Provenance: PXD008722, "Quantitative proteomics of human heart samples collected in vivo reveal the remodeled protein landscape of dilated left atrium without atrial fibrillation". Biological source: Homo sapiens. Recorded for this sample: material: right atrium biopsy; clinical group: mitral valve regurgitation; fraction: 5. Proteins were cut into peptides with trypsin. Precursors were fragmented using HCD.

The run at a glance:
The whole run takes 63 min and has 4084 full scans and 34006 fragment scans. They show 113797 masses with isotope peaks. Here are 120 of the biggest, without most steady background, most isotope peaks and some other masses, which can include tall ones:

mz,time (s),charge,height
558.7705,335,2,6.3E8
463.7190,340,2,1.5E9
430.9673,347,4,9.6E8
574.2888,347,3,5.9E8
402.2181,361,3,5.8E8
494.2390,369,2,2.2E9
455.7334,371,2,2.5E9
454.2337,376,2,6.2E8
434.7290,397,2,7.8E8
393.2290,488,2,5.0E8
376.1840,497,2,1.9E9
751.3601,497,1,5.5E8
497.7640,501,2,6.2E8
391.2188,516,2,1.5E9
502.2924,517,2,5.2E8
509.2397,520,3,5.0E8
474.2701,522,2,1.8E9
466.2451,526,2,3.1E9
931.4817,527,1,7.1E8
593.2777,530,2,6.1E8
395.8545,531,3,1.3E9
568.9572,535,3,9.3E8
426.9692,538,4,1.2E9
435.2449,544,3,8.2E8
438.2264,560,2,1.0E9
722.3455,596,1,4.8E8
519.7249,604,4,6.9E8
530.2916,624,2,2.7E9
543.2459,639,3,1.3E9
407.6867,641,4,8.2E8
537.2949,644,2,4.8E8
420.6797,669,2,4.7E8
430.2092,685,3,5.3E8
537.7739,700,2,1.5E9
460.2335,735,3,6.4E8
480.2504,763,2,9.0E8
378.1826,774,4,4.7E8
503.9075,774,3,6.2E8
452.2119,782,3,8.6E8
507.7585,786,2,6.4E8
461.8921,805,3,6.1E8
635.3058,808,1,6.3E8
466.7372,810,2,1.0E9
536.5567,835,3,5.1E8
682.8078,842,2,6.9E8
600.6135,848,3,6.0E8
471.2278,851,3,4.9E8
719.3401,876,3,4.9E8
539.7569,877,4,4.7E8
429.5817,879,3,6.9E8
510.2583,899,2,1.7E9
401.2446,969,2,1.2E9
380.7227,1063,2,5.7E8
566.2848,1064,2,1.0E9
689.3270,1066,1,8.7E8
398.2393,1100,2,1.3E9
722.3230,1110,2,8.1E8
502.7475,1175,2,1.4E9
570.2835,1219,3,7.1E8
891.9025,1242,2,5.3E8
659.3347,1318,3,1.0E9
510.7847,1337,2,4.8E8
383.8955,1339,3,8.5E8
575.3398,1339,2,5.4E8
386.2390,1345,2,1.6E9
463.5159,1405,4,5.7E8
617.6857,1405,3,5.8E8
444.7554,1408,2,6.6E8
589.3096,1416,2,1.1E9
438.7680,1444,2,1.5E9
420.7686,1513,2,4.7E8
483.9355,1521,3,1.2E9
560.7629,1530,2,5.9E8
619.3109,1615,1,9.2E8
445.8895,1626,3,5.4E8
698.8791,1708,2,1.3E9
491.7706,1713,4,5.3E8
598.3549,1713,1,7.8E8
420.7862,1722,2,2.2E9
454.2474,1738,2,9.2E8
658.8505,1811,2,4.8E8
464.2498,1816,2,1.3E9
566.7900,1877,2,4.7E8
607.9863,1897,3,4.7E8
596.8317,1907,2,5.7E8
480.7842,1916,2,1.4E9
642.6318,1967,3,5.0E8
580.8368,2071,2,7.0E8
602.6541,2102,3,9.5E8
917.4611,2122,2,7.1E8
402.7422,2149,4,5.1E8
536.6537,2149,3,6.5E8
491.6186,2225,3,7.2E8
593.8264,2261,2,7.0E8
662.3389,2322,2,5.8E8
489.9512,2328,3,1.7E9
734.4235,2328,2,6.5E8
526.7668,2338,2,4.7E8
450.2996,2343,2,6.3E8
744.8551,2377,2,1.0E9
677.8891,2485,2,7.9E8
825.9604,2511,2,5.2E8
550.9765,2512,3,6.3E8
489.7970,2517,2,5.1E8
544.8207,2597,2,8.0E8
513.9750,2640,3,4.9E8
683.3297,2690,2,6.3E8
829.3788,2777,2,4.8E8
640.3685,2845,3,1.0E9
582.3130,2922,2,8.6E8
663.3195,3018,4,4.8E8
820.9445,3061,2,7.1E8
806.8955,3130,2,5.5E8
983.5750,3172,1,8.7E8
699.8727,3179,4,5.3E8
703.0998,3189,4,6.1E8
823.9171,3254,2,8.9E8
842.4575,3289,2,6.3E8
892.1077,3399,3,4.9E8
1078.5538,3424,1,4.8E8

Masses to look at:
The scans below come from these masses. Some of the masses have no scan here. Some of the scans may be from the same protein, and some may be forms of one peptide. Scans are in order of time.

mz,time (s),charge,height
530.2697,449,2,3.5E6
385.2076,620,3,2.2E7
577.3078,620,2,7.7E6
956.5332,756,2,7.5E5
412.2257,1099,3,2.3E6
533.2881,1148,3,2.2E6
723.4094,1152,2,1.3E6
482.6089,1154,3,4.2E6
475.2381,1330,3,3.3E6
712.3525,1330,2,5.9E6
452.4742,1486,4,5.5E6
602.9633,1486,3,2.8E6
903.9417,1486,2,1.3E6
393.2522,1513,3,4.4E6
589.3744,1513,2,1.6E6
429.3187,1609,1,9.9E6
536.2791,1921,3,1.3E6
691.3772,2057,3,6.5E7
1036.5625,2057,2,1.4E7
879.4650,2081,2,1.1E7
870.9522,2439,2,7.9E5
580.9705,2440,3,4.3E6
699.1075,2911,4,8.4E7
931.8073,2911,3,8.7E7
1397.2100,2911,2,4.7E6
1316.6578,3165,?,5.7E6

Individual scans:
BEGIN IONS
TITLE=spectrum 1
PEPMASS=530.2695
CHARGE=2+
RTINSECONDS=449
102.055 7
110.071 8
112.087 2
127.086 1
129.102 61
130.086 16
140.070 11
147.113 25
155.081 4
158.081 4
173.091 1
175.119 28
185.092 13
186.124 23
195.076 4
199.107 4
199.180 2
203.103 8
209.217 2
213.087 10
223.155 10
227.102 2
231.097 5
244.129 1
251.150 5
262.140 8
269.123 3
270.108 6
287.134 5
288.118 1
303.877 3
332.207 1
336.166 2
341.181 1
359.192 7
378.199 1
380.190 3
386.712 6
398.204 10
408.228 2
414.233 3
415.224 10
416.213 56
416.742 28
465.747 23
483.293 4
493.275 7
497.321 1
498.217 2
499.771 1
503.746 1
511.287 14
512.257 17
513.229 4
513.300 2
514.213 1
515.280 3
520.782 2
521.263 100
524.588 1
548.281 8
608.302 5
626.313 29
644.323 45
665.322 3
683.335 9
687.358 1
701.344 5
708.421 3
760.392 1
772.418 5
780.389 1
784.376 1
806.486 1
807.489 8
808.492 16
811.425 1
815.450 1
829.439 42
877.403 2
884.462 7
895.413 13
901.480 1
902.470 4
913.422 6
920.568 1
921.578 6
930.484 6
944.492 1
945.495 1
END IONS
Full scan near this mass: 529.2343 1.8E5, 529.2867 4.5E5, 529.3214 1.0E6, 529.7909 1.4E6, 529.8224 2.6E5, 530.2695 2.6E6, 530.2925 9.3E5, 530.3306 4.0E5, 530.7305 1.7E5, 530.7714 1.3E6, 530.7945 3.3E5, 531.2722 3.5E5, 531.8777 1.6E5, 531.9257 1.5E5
Peptide: ETGKLDGPDK - confident
From: NAD-dependent protein deacetylase sirtuin-3, mitochondrial (SIRT3, Q9NTG7)
Fragment matches: 521.263 precursor-18(2+) | 129.102 y(1)-18 | 416.213 b(4) | 644.323 b(6) | 829.439 y(8) | 626.313 b(6)-18 | 147.113 y(1) | 465.747 y(9)(2+) | 186.124 GK internal | 130.086 y(1)-17 | 511.287 b(5)-18 | 895.413 b(9)-18 | 213.087 b(2)-18 | 398.204 b(4)-18 | 415.224 y(8)(2+) | 683.335 b(7)-18 | 203.103 a(2) | 262.140 y(2) | 102.055 a(1) | 359.192 y(3) | 913.422 b(9) | 270.108 b(3)-18 | 930.484 y(9) | 386.712 y(7)(2+) | 231.097 b(2) | 772.418 y(7) | 701.344 b(7) | 513.229 y(5)-18 | 155.081 GP internal | 414.233 GKLD internal | 780.389 b(8)-18 | 811.425 y(8)-18 | 378.199 y(7)-17(2+) | 244.129 y(2)-18 | 341.181 y(3)-18 | 127.086 GP-28 internal | 514.213 y(5)-17 | 288.118 b(3)

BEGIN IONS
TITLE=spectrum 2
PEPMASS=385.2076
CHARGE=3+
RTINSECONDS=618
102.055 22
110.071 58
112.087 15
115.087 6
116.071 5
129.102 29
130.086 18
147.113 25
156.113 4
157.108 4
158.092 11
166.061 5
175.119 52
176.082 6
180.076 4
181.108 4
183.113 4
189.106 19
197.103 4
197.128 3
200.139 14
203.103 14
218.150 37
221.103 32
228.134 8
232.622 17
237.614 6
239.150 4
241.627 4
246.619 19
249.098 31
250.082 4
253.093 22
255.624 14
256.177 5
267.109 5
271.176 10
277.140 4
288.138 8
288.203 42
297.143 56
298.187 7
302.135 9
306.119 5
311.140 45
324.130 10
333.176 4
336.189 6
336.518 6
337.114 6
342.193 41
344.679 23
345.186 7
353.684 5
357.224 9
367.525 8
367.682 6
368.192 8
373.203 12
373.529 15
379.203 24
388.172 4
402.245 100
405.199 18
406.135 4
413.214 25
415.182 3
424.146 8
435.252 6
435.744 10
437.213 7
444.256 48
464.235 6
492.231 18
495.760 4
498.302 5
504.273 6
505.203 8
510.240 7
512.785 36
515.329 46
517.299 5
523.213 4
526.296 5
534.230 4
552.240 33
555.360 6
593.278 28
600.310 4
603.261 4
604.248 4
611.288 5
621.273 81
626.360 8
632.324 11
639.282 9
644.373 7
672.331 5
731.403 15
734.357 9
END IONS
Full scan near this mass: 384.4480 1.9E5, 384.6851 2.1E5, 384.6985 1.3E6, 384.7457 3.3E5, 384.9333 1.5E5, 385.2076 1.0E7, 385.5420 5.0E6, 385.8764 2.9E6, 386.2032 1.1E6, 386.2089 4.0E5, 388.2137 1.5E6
Peptide: EHRSELNLR - confident
From: Glucose-6-phosphate isomerase (GPI, P06744)
Fragment matches: 402.245 y(3) | 621.273 b(5)-18 | 110.071 immonium H | 175.119 y(1) | 444.256 y(7)(2+) | 515.329 y(4) | 311.140 b(5)-18(2+) | 288.203 y(2) | 342.193 y(8)(3+) | 512.785 y(8)(2+) | 249.098 b(2)-18 | 379.203 precursor-18(3+) | 102.055 a(1) | 246.619 b(4)-18(2+) | 492.231 b(4)-18 | 405.199 b(3)-18 | 112.087 immonium R-17 | 731.403 y(6) | 203.103 b(3)-18(2+) | 200.139 LN-28 internal | 255.624 b(4)(2+) | 158.092 y(1)-17 | 435.744 y(7)-17(2+) | 271.176 y(2)-17 | 639.282 b(5) | 734.357 b(6)-18 | 228.134 LN internal | 626.360 y(5)-18 | 644.373 y(5) | 510.240 b(4) | 504.273 y(8)-17(2+) | 435.252 y(7)-18(2+) | 367.682 b(6)-18(2+) | 267.109 b(2) | 498.302 y(4)-17 | 611.288 a(5) | 157.108 y(1)-18

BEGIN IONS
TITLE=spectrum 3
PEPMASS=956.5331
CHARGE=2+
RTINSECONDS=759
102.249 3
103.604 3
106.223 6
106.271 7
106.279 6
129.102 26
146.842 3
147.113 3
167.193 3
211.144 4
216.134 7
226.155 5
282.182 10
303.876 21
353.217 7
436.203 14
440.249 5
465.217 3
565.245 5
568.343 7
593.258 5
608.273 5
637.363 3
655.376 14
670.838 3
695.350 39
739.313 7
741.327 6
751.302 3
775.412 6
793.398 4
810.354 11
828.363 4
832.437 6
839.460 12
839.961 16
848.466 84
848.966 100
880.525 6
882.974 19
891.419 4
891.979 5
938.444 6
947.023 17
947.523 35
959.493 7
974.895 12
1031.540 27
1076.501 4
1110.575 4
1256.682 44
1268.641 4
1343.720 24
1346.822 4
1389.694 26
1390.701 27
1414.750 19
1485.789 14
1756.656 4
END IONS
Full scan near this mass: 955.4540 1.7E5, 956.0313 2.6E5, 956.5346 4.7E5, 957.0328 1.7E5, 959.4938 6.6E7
Peptide: SKPLAASPKPAGLKESSDK with an M+1 precursor - confident
From: Microtubule-associated protein 1B (MAP1B, P46821)
Fragment matches: 848.966 y(17)(2+) isotope | 848.466 y(17)(2+) | 1256.682 y(12) | 947.523 precursor-17(2+) | 1031.540 y(10) | 129.102 y(1)-18 | 1343.720 y(13) | 1414.750 y(14) | 882.974 b(18)(2+) | 947.023 precursor-18(2+) | 839.961 y(17)-17(2+) | 655.376 b(7) | 436.203 y(4) | 1485.789 y(15) | 839.460 y(17)-18(2+) | 282.182 PLA internal | 216.134 b(2) | 353.217 PLAA internal | 568.343 b(6) | 880.525 b(9) | 440.249 PLAAS internal | 565.245 y(5) | 226.155 KP internal | 1346.822 b(14) | 211.144 PL internal | 637.363 b(7)-18 | 147.113 y(1)

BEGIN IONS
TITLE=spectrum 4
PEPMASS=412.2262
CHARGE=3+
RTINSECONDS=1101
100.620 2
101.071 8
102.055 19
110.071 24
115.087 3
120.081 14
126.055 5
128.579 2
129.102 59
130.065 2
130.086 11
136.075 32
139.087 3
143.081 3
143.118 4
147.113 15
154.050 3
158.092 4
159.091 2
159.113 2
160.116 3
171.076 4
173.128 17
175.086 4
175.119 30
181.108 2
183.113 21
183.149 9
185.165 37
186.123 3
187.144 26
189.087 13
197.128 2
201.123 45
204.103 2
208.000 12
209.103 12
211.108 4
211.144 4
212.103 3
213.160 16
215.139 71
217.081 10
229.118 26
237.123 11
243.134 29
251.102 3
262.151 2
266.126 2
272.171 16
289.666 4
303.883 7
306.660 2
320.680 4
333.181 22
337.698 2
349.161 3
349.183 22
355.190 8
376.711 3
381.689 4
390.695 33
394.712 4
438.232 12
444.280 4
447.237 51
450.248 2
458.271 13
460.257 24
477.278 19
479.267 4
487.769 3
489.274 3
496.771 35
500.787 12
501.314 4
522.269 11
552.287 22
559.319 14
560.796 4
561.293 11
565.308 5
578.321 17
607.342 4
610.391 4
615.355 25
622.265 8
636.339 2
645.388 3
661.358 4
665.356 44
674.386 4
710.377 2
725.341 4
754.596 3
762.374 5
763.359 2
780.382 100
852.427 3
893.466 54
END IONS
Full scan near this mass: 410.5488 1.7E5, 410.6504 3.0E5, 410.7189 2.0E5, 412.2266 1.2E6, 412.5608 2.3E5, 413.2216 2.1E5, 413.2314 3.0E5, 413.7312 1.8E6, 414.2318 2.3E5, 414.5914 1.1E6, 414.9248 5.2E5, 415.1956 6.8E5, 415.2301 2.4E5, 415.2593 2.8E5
Peptide: LEVLDSTKSSR - confident
From: Cytochrome b-c1 complex subunit Rieske, mitochondrial (UQCRFS1, P47985) (or a close relative)
Fragment matches: 780.382 y(7) | 215.139 a(2) | 893.466 y(8) | 447.237 y(8)(2+) | 201.123 EV-28 internal | 665.356 y(6) | 185.165 VL-28 internal | 496.771 y(9)(2+) | 390.695 y(7)(2+) | 175.119 y(1) | 243.134 b(2) | 229.118 EV internal | 333.181 y(6)(2+) | 349.183 y(3) | 552.287 y(10)-18(2+) | 102.055 immonium E | 477.278 y(4) | 578.321 y(5) | 213.160 VL internal | 189.087 ST internal | 438.232 y(8)-18(2+) | 561.293 y(10)(2+) | 522.269 b(10)-17(2+) | 762.374 y(7)-18 | 289.666 y(5)(2+) | 211.108 EV-18 internal | 381.689 y(7)-18(2+) | 171.076 ST-18 internal | 158.092 y(1)-17 | 487.769 y(9)-18(2+) | 262.151 y(2) | 763.359 y(7)-17

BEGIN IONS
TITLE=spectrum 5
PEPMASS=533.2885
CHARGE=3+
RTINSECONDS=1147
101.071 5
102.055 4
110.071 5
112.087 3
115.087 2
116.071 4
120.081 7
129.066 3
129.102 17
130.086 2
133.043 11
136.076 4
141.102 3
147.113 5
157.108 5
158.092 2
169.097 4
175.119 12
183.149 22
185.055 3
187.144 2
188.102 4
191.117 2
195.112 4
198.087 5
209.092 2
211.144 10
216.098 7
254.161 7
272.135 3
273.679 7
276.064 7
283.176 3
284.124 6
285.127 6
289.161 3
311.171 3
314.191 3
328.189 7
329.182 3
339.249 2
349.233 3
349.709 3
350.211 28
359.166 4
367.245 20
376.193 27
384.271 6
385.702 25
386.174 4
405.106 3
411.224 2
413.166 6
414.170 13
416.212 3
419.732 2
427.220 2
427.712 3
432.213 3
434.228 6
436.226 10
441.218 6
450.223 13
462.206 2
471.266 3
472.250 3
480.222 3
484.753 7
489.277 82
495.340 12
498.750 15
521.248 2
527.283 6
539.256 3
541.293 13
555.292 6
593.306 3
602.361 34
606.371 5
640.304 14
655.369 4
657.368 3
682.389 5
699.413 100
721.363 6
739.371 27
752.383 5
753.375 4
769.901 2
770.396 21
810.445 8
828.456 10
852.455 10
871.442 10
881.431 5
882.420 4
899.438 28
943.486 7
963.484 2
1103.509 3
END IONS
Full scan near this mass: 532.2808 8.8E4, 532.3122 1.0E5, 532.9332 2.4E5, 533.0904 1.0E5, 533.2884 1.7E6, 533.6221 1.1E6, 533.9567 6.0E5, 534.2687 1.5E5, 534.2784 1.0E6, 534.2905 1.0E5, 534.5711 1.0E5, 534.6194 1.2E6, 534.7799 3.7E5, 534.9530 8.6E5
Peptide: RPLKC[Carbamidomethyl]DEPILSNR - confident
From: Phosphatidylethanolamine-binding protein 1 (PEBP1, P30086)
Fragment matches: 699.413 y(6) | 489.277 y(4) | 602.361 y(5) | 899.438 b(7) | 350.211 y(6)(2+) | 376.193 y(3) | 385.702 b(6)(2+) | 183.149 PL-28 internal | 770.396 b(6) | 367.245 b(3) | 498.750 b(8)(2+) | 450.223 b(7)(2+) | 175.119 y(1) | 495.340 b(4) | 133.043 immonium C(cam) | 211.144 PL internal | 828.456 y(7) | 871.442 a(7) | 810.445 y(7)-18 | 254.161 b(2) | 943.486 y(8) | 328.189 b(5)(2+) | 276.064 C[Carbamidomethyl]D internal | 441.218 b(7)-18(2+) | 555.292 b(9)(2+) | 527.283 precursor-18(3+) | 682.389 y(6)-17 | 752.383 b(6)-18 | 881.431 b(7)-18 | 157.108 y(1)-18 | 102.055 immonium E | 882.420 b(7)-17 | 655.369 b(5) | 359.166 y(3)-17 | 753.375 b(6)-17 | 472.250 y(8)(2+) | 349.233 b(3)-18 | 289.161 y(2) | 1103.509 y(9) | 112.087 immonium R-17 | 272.135 y(2)-17 | 405.106 C[Carbamidomethyl]DE internal | 471.266 y(4)-18 | 339.249 a(3) | 158.092 y(1)-17

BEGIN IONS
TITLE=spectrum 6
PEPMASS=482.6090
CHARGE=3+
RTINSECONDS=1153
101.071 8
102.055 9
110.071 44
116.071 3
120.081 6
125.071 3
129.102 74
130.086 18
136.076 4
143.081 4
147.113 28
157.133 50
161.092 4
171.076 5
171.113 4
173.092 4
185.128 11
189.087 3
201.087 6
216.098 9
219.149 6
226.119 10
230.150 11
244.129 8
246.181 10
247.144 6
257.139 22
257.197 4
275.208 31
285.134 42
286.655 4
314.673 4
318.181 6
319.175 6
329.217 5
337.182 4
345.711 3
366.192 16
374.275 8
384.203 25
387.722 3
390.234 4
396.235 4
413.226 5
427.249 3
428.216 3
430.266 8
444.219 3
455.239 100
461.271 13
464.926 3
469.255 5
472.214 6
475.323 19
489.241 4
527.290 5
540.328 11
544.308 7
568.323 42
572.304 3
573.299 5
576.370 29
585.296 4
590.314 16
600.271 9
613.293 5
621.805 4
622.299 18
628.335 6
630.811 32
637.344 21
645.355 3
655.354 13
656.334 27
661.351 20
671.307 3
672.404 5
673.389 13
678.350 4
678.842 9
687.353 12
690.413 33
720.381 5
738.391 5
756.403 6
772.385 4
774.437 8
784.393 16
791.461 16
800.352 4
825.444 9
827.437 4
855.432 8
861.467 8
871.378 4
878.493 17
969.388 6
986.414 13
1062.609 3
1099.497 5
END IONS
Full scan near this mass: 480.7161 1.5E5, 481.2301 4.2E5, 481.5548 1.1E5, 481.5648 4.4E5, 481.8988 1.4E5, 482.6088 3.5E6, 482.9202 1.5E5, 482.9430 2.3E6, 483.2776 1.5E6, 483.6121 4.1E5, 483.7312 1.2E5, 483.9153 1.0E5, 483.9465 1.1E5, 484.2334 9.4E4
Peptide: HFVALSTNTTKVK - confident
From: Glucose-6-phosphate isomerase (GPI, P06744)
Fragment matches: 455.239 b(4) | 129.102 y(1)-18 | 157.133 AL-28 internal | 110.071 immonium H | 568.323 b(5) | 285.134 b(2) | 690.413 y(6) | 576.370 y(5) | 147.113 y(1) | 384.203 b(3) | 257.139 a(2) | 637.344 b(6)-18 | 475.323 y(4) | 130.086 y(1)-17 | 878.493 y(8) | 791.461 y(7) | 366.192 b(3)-18 | 673.389 y(6)-17 | 655.354 b(6) | 540.328 a(5) | 230.150 TK internal | 185.128 AL internal | 246.181 y(2) | 216.098 TN internal | 374.275 y(3) | 861.467 y(8)-17 | 774.437 y(7)-17 | 430.266 TTKV internal | 318.181 FVA internal | 219.149 FV-28 internal | 120.081 immonium F | 319.175 b(6)-18(2+) | 756.403 b(7) | 247.144 FV internal | 672.404 y(6)-18 | 171.076 ST-18 internal | 738.391 b(7)-18 | 329.217 TKV internal | 171.113 VA internal | 161.092 ST-28 internal | 396.235 y(7)(2+) | 189.087 ST internal | 387.722 y(7)-17(2+) | 1062.609 y(10) | 345.711 y(6)(2+)

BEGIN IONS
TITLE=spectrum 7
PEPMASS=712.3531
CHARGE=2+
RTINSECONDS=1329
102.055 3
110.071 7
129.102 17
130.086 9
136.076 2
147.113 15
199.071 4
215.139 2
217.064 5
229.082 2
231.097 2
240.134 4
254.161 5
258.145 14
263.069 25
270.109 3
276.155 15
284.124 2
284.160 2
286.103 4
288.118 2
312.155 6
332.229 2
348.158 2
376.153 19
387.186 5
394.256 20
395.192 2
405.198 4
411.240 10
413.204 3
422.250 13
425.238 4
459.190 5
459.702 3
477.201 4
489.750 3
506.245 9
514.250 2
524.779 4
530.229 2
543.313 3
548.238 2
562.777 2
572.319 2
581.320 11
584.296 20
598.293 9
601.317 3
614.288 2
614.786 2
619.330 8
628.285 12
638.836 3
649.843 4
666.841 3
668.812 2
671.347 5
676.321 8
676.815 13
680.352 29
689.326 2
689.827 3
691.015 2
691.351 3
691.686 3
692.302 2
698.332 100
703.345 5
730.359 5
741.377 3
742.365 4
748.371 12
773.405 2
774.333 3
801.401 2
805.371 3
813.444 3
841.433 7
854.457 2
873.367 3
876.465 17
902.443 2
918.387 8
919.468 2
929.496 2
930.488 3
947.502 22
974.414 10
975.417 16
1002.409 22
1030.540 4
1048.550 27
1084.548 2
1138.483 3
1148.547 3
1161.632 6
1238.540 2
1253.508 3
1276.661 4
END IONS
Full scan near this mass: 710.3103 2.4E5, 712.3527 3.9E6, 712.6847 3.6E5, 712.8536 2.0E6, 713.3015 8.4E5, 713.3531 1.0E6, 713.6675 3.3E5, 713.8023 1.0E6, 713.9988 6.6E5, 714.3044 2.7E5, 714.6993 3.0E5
Peptide: M[Oxidation]DLTAKELTEEK - confident
From: Malate dehydrogenase, cytoplasmic (MDH1, P40925)
Fragment matches: 680.352 precursor-64(2+) | 1048.550 y(9) | 263.069 b(2) | 947.502 y(8) | 376.153 b(3) | 129.102 y(1)-18 | 876.465 y(7) | 276.155 y(2) | 147.113 y(1) | 258.145 y(2)-18 | 748.371 y(6) | 581.320 y(10)(2+) | 506.245 y(4) | 130.086 y(1)-17 | 619.330 y(5) | 312.155 b(3)-64 | 1161.632 y(10) | 703.345 precursor-18(2+) | 387.186 y(3)-18 | 459.190 b(4)-18 | 730.359 y(6)-18 | 524.779 y(9)(2+) | 477.201 b(4) | 199.071 b(2)-64 | 405.198 y(3) | 1276.661 y(11) | 1030.540 y(9)-18 | 102.055 immonium E | 601.317 y(5)-18 | 638.836 y(11)(2+) | 413.204 b(4)-64 | 1148.547 b(10) | 741.377 b(7)-64 | 805.371 b(7) | 1084.548 b(10)-64 | 348.158 a(3) | 854.457 b(8)-64 | 929.496 y(8)-18 | 572.319 y(10)-18(2+) | 530.229 b(5)-18 | 548.238 b(5)

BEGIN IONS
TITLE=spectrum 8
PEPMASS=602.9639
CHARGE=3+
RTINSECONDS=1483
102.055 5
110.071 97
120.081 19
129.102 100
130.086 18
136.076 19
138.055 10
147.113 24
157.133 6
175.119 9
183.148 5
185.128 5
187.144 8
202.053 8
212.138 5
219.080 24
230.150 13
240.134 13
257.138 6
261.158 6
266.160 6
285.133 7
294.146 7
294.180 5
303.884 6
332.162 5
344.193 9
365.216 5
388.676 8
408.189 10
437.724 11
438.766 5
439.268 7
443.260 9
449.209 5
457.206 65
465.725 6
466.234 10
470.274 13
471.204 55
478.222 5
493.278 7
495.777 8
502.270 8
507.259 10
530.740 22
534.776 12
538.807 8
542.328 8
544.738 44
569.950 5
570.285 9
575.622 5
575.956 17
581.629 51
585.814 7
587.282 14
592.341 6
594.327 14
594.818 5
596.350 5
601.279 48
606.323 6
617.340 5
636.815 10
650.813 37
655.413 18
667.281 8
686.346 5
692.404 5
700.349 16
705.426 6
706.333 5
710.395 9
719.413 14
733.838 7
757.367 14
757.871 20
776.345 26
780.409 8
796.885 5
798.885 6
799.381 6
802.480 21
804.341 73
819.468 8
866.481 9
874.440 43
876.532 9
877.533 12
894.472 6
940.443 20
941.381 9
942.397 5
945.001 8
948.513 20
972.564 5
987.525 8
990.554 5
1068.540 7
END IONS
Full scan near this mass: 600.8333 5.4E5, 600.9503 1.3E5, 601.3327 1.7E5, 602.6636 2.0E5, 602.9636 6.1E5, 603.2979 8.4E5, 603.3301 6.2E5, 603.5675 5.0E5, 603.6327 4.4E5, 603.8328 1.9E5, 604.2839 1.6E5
Peptide: YREW[Dioxidation]HHFLVVNM[Oxidation]K - probable
From: Phosphatidylethanolamine-binding protein 1 (PEBP1, P30086)
Fragment matches: 129.102 y(1)-18 | 110.071 immonium H | 804.341 b(5) | 471.204 b(6)(2+) | 581.629 precursor-64(3+) | 601.279 b(8)(2+) | 544.738 b(7)(2+) | 650.813 b(9)(2+) | 776.345 a(5) | 147.113 y(1) | 802.480 y(7)-64 | 757.871 b(11)(2+) isotope | 136.076 immonium Y | 120.081 immonium F | 130.086 y(1)-17 | 655.413 y(6)-64 | 700.349 b(10)(2+) | 719.413 y(6) | 757.367 b(11)(2+) | 230.150 y(2)-64 | 470.274 y(8)-64(2+) | 408.189 y(3) | 507.259 y(4) | 866.481 y(7) | 344.193 y(3)-64 | 443.260 y(4)-64 | 502.270 y(8)(2+) | 542.328 y(5)-64 | 667.281 b(4) | 294.146 y(2) | 606.323 y(5) | 102.055 immonium E | 449.209 b(3)

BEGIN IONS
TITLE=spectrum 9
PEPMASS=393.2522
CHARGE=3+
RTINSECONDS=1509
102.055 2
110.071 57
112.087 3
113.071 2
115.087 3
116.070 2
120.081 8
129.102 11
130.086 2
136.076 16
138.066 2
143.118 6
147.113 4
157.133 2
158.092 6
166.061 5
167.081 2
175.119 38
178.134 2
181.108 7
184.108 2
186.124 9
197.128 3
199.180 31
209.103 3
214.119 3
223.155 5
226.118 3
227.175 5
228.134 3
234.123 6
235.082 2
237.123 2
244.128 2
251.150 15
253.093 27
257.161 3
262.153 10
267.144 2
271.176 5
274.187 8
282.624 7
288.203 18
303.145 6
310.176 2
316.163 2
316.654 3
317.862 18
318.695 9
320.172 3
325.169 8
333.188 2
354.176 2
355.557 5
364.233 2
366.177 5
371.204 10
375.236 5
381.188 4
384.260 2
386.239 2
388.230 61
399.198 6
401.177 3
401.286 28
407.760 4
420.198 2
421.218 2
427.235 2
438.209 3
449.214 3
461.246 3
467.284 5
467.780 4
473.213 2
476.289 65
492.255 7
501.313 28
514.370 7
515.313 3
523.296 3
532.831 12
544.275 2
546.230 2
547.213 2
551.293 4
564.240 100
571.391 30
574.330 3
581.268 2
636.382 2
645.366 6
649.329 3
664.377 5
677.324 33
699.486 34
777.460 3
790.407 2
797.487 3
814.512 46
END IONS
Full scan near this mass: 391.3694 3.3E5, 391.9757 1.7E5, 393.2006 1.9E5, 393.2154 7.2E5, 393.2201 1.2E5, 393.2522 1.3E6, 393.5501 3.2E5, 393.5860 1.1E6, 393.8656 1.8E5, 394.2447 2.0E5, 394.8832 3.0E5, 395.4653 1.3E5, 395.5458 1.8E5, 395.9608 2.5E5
Peptide: LLHDKGLLLR - confident
From: NAD-dependent protein deacetylase sirtuin-3, mitochondrial (SIRT3, Q9NTG7)
Fragment matches: 476.289 y(8)(2+) | 110.071 immonium H | 814.512 y(7) | 175.119 y(1) | 699.486 y(6) | 199.180 a(2) | 571.391 y(5) | 401.286 y(3) | 253.093 HD internal | 317.862 y(8)(3+) | 288.203 y(2) | 251.150 LH internal | 532.831 y(9)(2+) | 186.124 KG internal | 514.370 y(4) | 158.092 y(1)-17 | 366.177 LHD internal | 227.175 b(2) | 271.176 y(2)-17 | 664.377 b(6) | 223.155 LH-28 internal | 467.284 y(8)-18(2+) | 355.557 y(9)(3+) | 407.760 y(7)(2+) | 467.780 y(8)-17(2+) | 381.188 HDK internal | 112.087 immonium R-17 | 797.487 y(7)-17 | 777.460 b(7) | 461.246 b(4)-18 | 438.209 HDKG internal | 364.233 b(3) | 636.382 a(6) | 244.128 DK internal | 384.260 y(3)-17

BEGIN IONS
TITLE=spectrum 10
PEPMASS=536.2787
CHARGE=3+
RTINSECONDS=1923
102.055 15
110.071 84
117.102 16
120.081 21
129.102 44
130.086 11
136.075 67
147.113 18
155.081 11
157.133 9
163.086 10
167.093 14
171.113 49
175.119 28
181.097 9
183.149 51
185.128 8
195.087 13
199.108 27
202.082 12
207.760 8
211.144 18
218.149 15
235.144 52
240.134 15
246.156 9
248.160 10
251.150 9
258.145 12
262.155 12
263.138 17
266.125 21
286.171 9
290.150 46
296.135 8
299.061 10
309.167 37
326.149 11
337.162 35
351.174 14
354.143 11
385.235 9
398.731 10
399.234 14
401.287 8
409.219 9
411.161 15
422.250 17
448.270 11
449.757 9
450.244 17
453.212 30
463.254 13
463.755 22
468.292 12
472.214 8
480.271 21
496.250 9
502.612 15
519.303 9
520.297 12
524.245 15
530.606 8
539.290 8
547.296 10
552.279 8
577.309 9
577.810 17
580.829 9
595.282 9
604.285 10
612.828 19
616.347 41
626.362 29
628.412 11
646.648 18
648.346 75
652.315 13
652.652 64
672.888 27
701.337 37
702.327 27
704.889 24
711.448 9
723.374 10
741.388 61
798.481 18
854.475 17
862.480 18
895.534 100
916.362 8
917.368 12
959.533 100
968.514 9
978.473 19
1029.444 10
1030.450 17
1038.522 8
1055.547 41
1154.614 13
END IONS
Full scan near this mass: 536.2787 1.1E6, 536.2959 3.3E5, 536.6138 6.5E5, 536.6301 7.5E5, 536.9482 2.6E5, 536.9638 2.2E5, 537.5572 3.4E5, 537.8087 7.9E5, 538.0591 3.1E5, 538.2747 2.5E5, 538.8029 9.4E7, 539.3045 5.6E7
Peptide: VW[Trp->Kynurenin]YVSNIDGTHIAK - probable
From: Glucose-6-phosphate isomerase (GPI, P06744)
Fragment matches: 110.071 immonium H | 136.075 immonium Y | 741.388 y(7) | 290.150 b(2) | 129.102 y(1)-18 | 1055.547 y(10) | 453.212 b(3) | 626.362 y(6) | 147.113 y(1) | 854.475 y(8) | 577.810 y(11)(2+) | 411.161 DGTH internal | 218.149 y(2) | 1154.614 y(11) | 468.292 y(4) | 262.155 a(2) | 130.086 y(1)-17 | 723.374 y(7)-18 | 968.514 y(9) | 409.219 GTHI internal | 1038.522 y(10)-17 | 530.606 precursor-17(3+) | 552.279 b(4) | 296.135 GTH internal

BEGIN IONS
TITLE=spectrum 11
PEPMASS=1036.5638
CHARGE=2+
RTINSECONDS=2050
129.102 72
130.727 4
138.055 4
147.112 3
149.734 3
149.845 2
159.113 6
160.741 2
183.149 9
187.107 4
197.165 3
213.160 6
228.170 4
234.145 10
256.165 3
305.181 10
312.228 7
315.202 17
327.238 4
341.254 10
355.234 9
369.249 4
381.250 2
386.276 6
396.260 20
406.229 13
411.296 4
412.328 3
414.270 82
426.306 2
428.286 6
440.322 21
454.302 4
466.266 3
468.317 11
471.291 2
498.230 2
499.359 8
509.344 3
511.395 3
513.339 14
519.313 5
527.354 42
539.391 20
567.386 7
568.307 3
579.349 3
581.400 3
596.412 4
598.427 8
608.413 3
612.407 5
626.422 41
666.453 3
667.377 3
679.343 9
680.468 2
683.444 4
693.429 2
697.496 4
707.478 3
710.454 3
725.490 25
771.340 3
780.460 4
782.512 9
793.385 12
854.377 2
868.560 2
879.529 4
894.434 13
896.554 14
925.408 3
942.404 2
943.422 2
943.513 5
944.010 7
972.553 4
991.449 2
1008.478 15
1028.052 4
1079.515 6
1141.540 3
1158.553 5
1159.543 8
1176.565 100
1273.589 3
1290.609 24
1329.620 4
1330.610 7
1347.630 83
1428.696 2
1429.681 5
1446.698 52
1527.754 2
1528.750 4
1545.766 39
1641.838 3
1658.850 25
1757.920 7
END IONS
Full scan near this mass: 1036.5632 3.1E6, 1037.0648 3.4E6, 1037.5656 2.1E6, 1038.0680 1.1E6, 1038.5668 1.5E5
Peptide: SVKVIVVGNPANTNC[Carbamidomethyl]LTASK - confident
From: Malate dehydrogenase, cytoplasmic (MDH1, P40925)
Fragment matches: 1176.565 y(11) | 1347.630 y(13) | 414.270 b(4) | 129.102 y(1)-18 | 1446.698 y(14) | 527.354 b(5) | 626.422 b(6) | 1545.766 y(15) | 725.490 b(7) | 1658.850 y(16) | 1290.609 y(12) | 440.322 VKVI internal | 396.260 b(4)-18 | 315.202 b(3) | 1008.478 y(9) | 896.554 b(9) | 406.229 y(4) | 894.434 y(8) | 793.385 y(7) | 341.254 KVI internal | 305.181 y(3) | 234.145 y(2) | 679.343 y(6) | 782.512 b(8) | 1159.543 y(11)-17 | 499.359 a(5) | 598.427 a(6) | 1757.920 y(17) | 1330.610 y(13)-17 | 944.010 y(18)(2+) isotope | 312.228 VIV internal | 213.160 VI internal | 1079.515 y(10) | 159.113 a(2) | 386.276 a(4) | 943.513 y(18)(2+) | 1429.681 y(14)-17 | 1158.553 y(11)-18 | 519.313 y(5) | 879.529 b(9)-17 | 1329.620 y(13)-18 | 697.496 a(7) | 187.107 b(2) | 228.170 VK internal | 1528.750 y(15)-17 | 1028.052 precursor-17(2+) | 327.238 VKV internal | 411.296 VIVV internal | 369.249 IVVG internal | 1273.589 y(12)-17 | 147.112 y(1) | 509.344 b(5)-18 | 608.413 b(6)-18 | 256.165 VVG internal | 707.478 b(7)-18 | 498.230 PANTN internal | 1527.754 y(15)-18 | 991.449 y(9)-17 | 1428.696 y(14)-18 | 868.560 a(9)

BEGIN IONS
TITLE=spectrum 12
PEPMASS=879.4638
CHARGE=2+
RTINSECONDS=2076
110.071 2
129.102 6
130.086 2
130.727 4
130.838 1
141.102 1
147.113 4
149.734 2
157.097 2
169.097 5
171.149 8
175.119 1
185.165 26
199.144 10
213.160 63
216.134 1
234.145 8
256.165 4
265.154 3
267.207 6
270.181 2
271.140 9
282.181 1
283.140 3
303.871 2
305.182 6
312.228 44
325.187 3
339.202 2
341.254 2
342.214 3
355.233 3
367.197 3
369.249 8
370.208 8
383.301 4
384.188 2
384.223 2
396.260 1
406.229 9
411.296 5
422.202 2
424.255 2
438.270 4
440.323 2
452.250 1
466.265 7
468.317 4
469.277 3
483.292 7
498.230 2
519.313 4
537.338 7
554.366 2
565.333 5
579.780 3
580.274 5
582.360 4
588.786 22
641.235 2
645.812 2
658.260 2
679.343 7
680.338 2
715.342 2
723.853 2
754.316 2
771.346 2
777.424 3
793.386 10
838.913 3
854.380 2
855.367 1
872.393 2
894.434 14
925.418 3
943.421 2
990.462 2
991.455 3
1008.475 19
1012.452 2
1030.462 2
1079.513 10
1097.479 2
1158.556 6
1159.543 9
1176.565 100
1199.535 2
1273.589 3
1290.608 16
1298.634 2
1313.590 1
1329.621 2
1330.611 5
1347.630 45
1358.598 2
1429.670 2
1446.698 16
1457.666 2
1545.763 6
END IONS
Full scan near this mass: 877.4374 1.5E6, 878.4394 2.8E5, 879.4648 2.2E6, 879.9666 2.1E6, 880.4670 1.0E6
Relative to scan 11, the neutral mass is about 314.20 Da lighter. The peaks in common include that scan's y(8), y(9), y(10), y(11), y(12), y(13), y(14) and y(15). Moved by the same mass: scan 11's b(5) to 213.160 (b(2) here), b(6) to 312.228 (b(3) here), b(7) to 411.296 (b(4) here), b(8) to 468.317 (b(5) here), b(9) to 582.360 (b(6) here).
Peptide: VIVVGNPANTNC[Carbamidomethyl]LTASK - confident
From: Malate dehydrogenase, cytoplasmic (MDH1, P40925)
Fragment matches: 1176.565 y(11) | 213.160 b(2) | 1347.630 y(13) | 312.228 b(3) | 185.165 a(2) | 588.786 y(11)(2+) | 1008.475 y(9) | 1290.608 y(12) | 1446.698 y(14) | 894.434 y(8) | 1079.513 y(10) | 793.386 y(7) | 199.144 VV internal | 1159.543 y(11)-17 | 406.229 y(4) | 271.140 VGN internal | 370.208 VVGN internal | 171.149 VV-28 internal | 234.145 y(2) | 369.249 IVVG internal | 679.343 y(6) | 1158.556 y(11)-18 | 305.182 y(3) | 1545.763 y(15) | 129.102 y(1)-18 | 169.097 PA internal | 1330.611 y(13)-17 | 411.296 b(4) | 565.333 b(6)-17 | 580.274 y(11)-17(2+) | 147.113 y(1) | 582.360 b(6) | 256.165 VVG internal | 468.317 b(5) | 383.301 a(4) | 519.313 y(5) | 283.140 NPA internal | 579.780 y(11)-18(2+) | 991.455 y(9)-17 | 1273.589 y(12)-17 | 1429.670 y(14)-17 | 723.853 y(14)(2+) | 440.323 a(5) | 157.097 VG internal | 715.342 y(14)-17(2+) | 645.812 y(12)(2+) | 1329.621 y(13)-18 | 498.230 PANTN internal | 658.260 PANTNC[Carbamidomethyl] internal | 990.462 y(9)-18 | 130.086 y(1)-17 | 554.366 a(6) | 384.188 PANT internal | 141.102 PA-28 internal | 216.134 y(2)-18

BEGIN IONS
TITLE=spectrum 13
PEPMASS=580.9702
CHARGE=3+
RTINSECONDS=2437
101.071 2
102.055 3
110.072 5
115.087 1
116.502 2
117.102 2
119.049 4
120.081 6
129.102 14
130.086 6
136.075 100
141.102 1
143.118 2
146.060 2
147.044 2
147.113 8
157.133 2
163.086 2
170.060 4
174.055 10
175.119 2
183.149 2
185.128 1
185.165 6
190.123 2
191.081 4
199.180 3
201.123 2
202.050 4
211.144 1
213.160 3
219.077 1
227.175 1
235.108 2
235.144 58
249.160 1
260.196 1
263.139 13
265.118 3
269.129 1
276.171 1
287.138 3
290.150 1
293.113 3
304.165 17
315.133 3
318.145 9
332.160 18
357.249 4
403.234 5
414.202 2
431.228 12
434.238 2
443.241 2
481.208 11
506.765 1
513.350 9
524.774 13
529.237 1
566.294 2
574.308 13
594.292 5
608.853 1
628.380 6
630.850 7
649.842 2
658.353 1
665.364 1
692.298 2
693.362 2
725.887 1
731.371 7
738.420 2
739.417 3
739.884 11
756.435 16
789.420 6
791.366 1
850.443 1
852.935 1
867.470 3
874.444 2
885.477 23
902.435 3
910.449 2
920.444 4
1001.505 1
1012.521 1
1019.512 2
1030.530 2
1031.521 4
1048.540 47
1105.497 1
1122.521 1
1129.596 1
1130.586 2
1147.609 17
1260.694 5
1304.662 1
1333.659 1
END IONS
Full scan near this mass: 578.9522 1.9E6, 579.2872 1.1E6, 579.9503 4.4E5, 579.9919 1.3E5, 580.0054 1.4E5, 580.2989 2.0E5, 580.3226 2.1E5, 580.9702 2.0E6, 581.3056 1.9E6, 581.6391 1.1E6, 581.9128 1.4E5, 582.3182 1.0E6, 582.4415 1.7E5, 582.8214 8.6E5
Peptide: YVW[Dioxidation]LVYEQDRPLK - probable
From: Phosphatidylethanolamine-binding protein 1 (PEBP1, P30086)
Fragment matches: 136.075 immonium Y | 235.144 a(2) | 1048.540 y(8) | 885.477 y(7) | 332.160 W[Dioxidation]L internal | 1147.609 y(9) | 304.165 W[Dioxidation]L-28 internal | 756.435 y(6) | 129.102 y(1)-18 | 524.774 y(8)(2+) | 574.308 y(9)(2+) | 263.139 b(2) | 431.228 VW[Dioxidation]L internal | 739.884 y(11)(2+) | 481.208 b(3) | 513.350 y(4) | 318.145 VW[Dioxidation] internal | 147.113 y(1) | 630.850 y(10)(2+) | 731.371 y(11)-17(2+) | 185.165 LV-28 internal | 628.380 y(5) | 130.086 y(1)-17 | 789.420 y(12)(2+) | 594.292 b(4) | 1260.694 y(10) | 357.249 y(3) | 1031.521 y(8)-17 | 867.470 y(7)-18 | 102.055 immonium E | 293.113 YE internal | 213.160 LV internal | 265.118 YE-28 internal | 1030.530 y(8)-18 | 101.071 immonium Q | 183.149 PL-28 internal | 443.241 y(7)(2+) | 738.420 y(6)-18 | 434.238 y(7)-18(2+) | 566.294 a(4) | 1130.586 y(9)-17 | 693.362 b(5) | 1129.596 y(9)-18 | 290.150 VW[Dioxidation]-28 internal | 665.364 a(5) | 260.196 y(2) | 529.237 EQDR internal | 211.144 PL internal

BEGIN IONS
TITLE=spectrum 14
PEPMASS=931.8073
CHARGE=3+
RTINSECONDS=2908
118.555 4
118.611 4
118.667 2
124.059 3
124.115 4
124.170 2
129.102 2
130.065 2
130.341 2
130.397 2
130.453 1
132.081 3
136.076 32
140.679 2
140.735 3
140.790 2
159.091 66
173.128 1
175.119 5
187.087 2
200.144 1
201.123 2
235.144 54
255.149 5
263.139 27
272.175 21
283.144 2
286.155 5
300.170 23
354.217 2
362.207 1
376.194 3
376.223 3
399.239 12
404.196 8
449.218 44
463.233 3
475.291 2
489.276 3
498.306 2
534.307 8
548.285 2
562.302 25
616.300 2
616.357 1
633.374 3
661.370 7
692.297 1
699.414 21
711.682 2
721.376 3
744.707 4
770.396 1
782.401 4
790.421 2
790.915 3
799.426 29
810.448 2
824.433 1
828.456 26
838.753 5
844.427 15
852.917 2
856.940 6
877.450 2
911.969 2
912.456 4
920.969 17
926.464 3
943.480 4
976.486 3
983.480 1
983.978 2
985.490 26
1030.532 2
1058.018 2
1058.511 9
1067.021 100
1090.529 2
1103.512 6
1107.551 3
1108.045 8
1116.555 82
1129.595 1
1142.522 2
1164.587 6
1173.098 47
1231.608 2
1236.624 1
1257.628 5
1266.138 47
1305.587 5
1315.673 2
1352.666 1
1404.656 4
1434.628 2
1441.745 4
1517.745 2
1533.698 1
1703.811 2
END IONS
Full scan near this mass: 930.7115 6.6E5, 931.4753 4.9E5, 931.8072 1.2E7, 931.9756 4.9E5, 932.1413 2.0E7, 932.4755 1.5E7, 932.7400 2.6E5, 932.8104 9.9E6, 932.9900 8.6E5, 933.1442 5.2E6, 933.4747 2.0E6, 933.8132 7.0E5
Against scan 5, the neutral mass is about 1195.56 Da heavier. The peaks in common include scan 5's y(1), y(3), y(4), y(6), y(7), y(8) and y(9). Moved by the same mass, divided by the ion's charge: that scan's b(6)(2+) to 983.480 (b(15)(2+) here).
Peptide: YVWLVYEQDRPLKC[Carbamidomethyl]DEPILSNR - confident
From: Phosphatidylethanolamine-binding protein 1 (PEBP1, P30086)
Fragment matches: 1067.021 y(17)(2+) | 1116.555 y(18)(2+) | 159.091 immonium W | 235.144 a(2) | 1266.138 y(20)(2+) | 1173.098 y(19)(2+) | 449.218 b(3) | 136.076 immonium Y | 799.426 y(13)(2+) | 263.139 b(2) | 985.490 y(16)(2+) | 828.456 y(7) | 562.302 b(4) | 300.170 WL internal | 699.414 y(6) | 272.175 WL-28 internal | 920.969 y(15)(2+) | 844.427 y(20)(3+) | 399.239 VWL internal | 1058.511 y(17)-17(2+) | 1108.045 y(18)-17(2+) | 534.307 a(4) | 661.370 b(5) | 856.940 y(14)(2+) | 1103.512 y(9) | 1164.587 y(19)-17(2+) | 286.155 VW internal | 175.119 y(1) | 1257.628 y(20)-17(2+) | 912.456 y(15)-17(2+) | 943.480 y(8) | 782.401 y(19)(3+) | 1441.745 y(12) | 376.194 y(3) | 976.486 y(16)-18(2+) | 1107.551 y(18)-18(2+) | 721.376 y(12)(2+) | 489.276 y(4) | 376.223 LVY internal | 790.915 y(13)-17(2+) | 633.374 a(5) | 926.464 y(8)-17 | 1315.673 y(21)(2+) | 1058.018 y(17)-18(2+) | 810.448 y(7)-18 | 877.450 y(21)(3+) | 498.306 VWLV internal | 983.978 b(15)(2+) isotope | 1231.608 y(10) | 201.123 LS internal | 911.969 y(15)-18(2+) | 790.421 y(13)-18(2+) | 1352.666 b(10) | 824.433 b(6) | 983.480 b(15)(2+) | 173.128 LS-28 internal

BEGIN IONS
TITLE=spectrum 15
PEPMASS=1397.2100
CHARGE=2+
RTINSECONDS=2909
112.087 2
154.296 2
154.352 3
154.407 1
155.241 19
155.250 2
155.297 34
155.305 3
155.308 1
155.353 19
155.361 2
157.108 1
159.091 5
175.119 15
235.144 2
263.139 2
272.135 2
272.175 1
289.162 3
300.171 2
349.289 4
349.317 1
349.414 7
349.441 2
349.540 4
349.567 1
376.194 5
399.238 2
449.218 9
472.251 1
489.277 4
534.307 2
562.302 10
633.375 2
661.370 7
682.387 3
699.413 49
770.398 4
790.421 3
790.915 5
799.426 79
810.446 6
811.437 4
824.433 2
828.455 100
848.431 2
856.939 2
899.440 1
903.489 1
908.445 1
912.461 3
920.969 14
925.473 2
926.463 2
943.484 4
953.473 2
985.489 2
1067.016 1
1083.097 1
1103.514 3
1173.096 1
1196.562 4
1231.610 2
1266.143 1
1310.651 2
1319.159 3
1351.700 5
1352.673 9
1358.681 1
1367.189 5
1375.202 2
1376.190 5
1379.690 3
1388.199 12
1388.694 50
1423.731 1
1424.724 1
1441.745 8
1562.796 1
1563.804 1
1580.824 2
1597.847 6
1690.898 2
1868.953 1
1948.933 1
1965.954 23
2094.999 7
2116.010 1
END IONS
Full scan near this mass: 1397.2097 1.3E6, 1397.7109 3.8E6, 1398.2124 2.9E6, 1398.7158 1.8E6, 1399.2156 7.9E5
The same neutral mass as scan 14, in a different charge state and at about the same time. The peaks in common include scan 14's y(12), y(13)(2+), y(14)(2+), y(15)(2+), y(16)(2+), y(17)(2+), y(19)(2+) and y(20)(2+).
Peptide: YVWLVYEQDRPLKC[Carbamidomethyl]DEPILSNR - confident
From: Phosphatidylethanolamine-binding protein 1 (PEBP1, P30086)
Fragment matches: 828.455 y(7) | 799.426 y(13)(2+) | 1388.694 precursor-17(2+) | 699.413 y(6) | 1965.954 b(15) | 175.119 y(1) | 920.969 y(15)(2+) | 1388.199 precursor-18(2+) | 562.302 b(4) | 1352.673 b(10) | 449.218 b(3) | 1441.745 y(12) | 661.370 b(5) | 2094.999 b(16) | 810.446 y(7)-18 | 1597.847 y(13) | 790.915 y(13)-17(2+) | 159.091 immonium W | 376.194 y(3) | 1196.562 b(9) | 811.437 y(7)-17 | 489.277 y(4) | 943.484 y(8) | 1103.514 y(9) | 289.162 y(2) | 912.461 y(15)-17(2+) | 682.387 y(6)-17 | 790.421 y(13)-18(2+) | 824.433 b(6) | 925.473 y(8)-18 | 1580.824 y(13)-17 | 272.135 y(2)-17 | 534.307 a(4) | 399.238 VWL internal | 1690.898 b(13) | 953.473 b(7) | 263.139 b(2) | 926.463 y(8)-17 | 112.087 immonium R-17 | 1231.610 y(10) | 856.939 y(14)(2+) | 300.171 WL internal | 235.144 a(2) | 633.375 a(5) | 985.489 y(16)(2+) | 848.431 y(14)-17(2+) | 1563.804 b(12) isotope | 1067.016 y(17)(2+) | 157.108 y(1)-18 | 1562.796 b(12) | 1173.096 y(19)(2+) | 1266.143 y(20)(2+) | 1423.731 y(12)-18 | 1424.724 y(12)-17 | 272.175 WL-28 internal | 1948.933 b(15)-17 | 2116.010 y(17)-17 | 472.251 y(4)-17

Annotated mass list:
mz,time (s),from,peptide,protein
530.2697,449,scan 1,ETGKLDGPDK,SIRT3
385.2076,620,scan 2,EHRSELNLR,GPI
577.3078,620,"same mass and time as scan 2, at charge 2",EHRSELNLR,GPI
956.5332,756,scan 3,SKPLAASPKPAGLKESSDK with an M+1 precursor,MAP1B
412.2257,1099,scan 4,LEVLDSTKSSR,UQCRFS1 (or a close relative)
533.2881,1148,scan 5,RPLKC[Carbamidomethyl]DEPILSNR,PEBP1
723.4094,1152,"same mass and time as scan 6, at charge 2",HFVALSTNTTKVK,GPI
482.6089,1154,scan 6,HFVALSTNTTKVK,GPI
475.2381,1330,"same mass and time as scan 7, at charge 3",M[Oxidation]DLTAKELTEEK,MDH1
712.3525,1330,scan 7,M[Oxidation]DLTAKELTEEK,MDH1
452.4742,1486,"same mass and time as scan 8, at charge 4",YREW[Dioxidation]HHFLVVNM[Oxidation]K,PEBP1
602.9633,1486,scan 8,YREW[Dioxidation]HHFLVVNM[Oxidation]K,PEBP1
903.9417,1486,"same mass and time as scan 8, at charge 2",YREW[Dioxidation]HHFLVVNM[Oxidation]K,PEBP1
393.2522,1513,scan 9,LLHDKGLLLR,SIRT3
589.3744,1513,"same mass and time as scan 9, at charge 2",LLHDKGLLLR,SIRT3
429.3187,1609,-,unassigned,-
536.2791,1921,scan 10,VW[Trp->Kynurenin]YVSNIDGTHIAK,GPI
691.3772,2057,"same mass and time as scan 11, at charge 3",SVKVIVVGNPANTNC[Carbamidomethyl]LTASK,MDH1
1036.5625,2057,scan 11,SVKVIVVGNPANTNC[Carbamidomethyl]LTASK,MDH1
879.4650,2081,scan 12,VIVVGNPANTNC[Carbamidomethyl]LTASK,MDH1
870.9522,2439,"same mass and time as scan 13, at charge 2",YVW[Dioxidation]LVYEQDRPLK,PEBP1
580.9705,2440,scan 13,YVW[Dioxidation]LVYEQDRPLK,PEBP1
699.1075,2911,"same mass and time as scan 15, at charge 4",YVWLVYEQDRPLKC[Carbamidomethyl]DEPILSNR,PEBP1
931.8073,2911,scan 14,YVWLVYEQDRPLKC[Carbamidomethyl]DEPILSNR,PEBP1
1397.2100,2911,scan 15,YVWLVYEQDRPLKC[Carbamidomethyl]DEPILSNR,PEBP1
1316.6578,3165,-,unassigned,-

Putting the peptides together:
- Scans 1 and 9: 2 peptides of NAD-dependent protein deacetylase sirtuin-3, mitochondrial (SIRT3, Q9NTG7). These scans cover residues 215-224 and 390-399 of its 399 residues.
- Scans 2, 6 and 10: 3 peptides of Glucose-6-phosphate isomerase (GPI, P06744). These scans cover residues 19-27, 181-194 and 242-254 of its 558 residues.
- Scans 5, 8, 13, 14 and 15: 4 peptides of Phosphatidylethanolamine-binding protein 1 (PEBP1, P30086). These scans cover residues 81-93 and 120-141 of its 187 residues.
- Scans 7, 11 and 12: 3 peptides of Malate dehydrogenase, cytoplasmic (MDH1, P40925). These scans cover residues 123-142 and 313-324 of its 334 residues.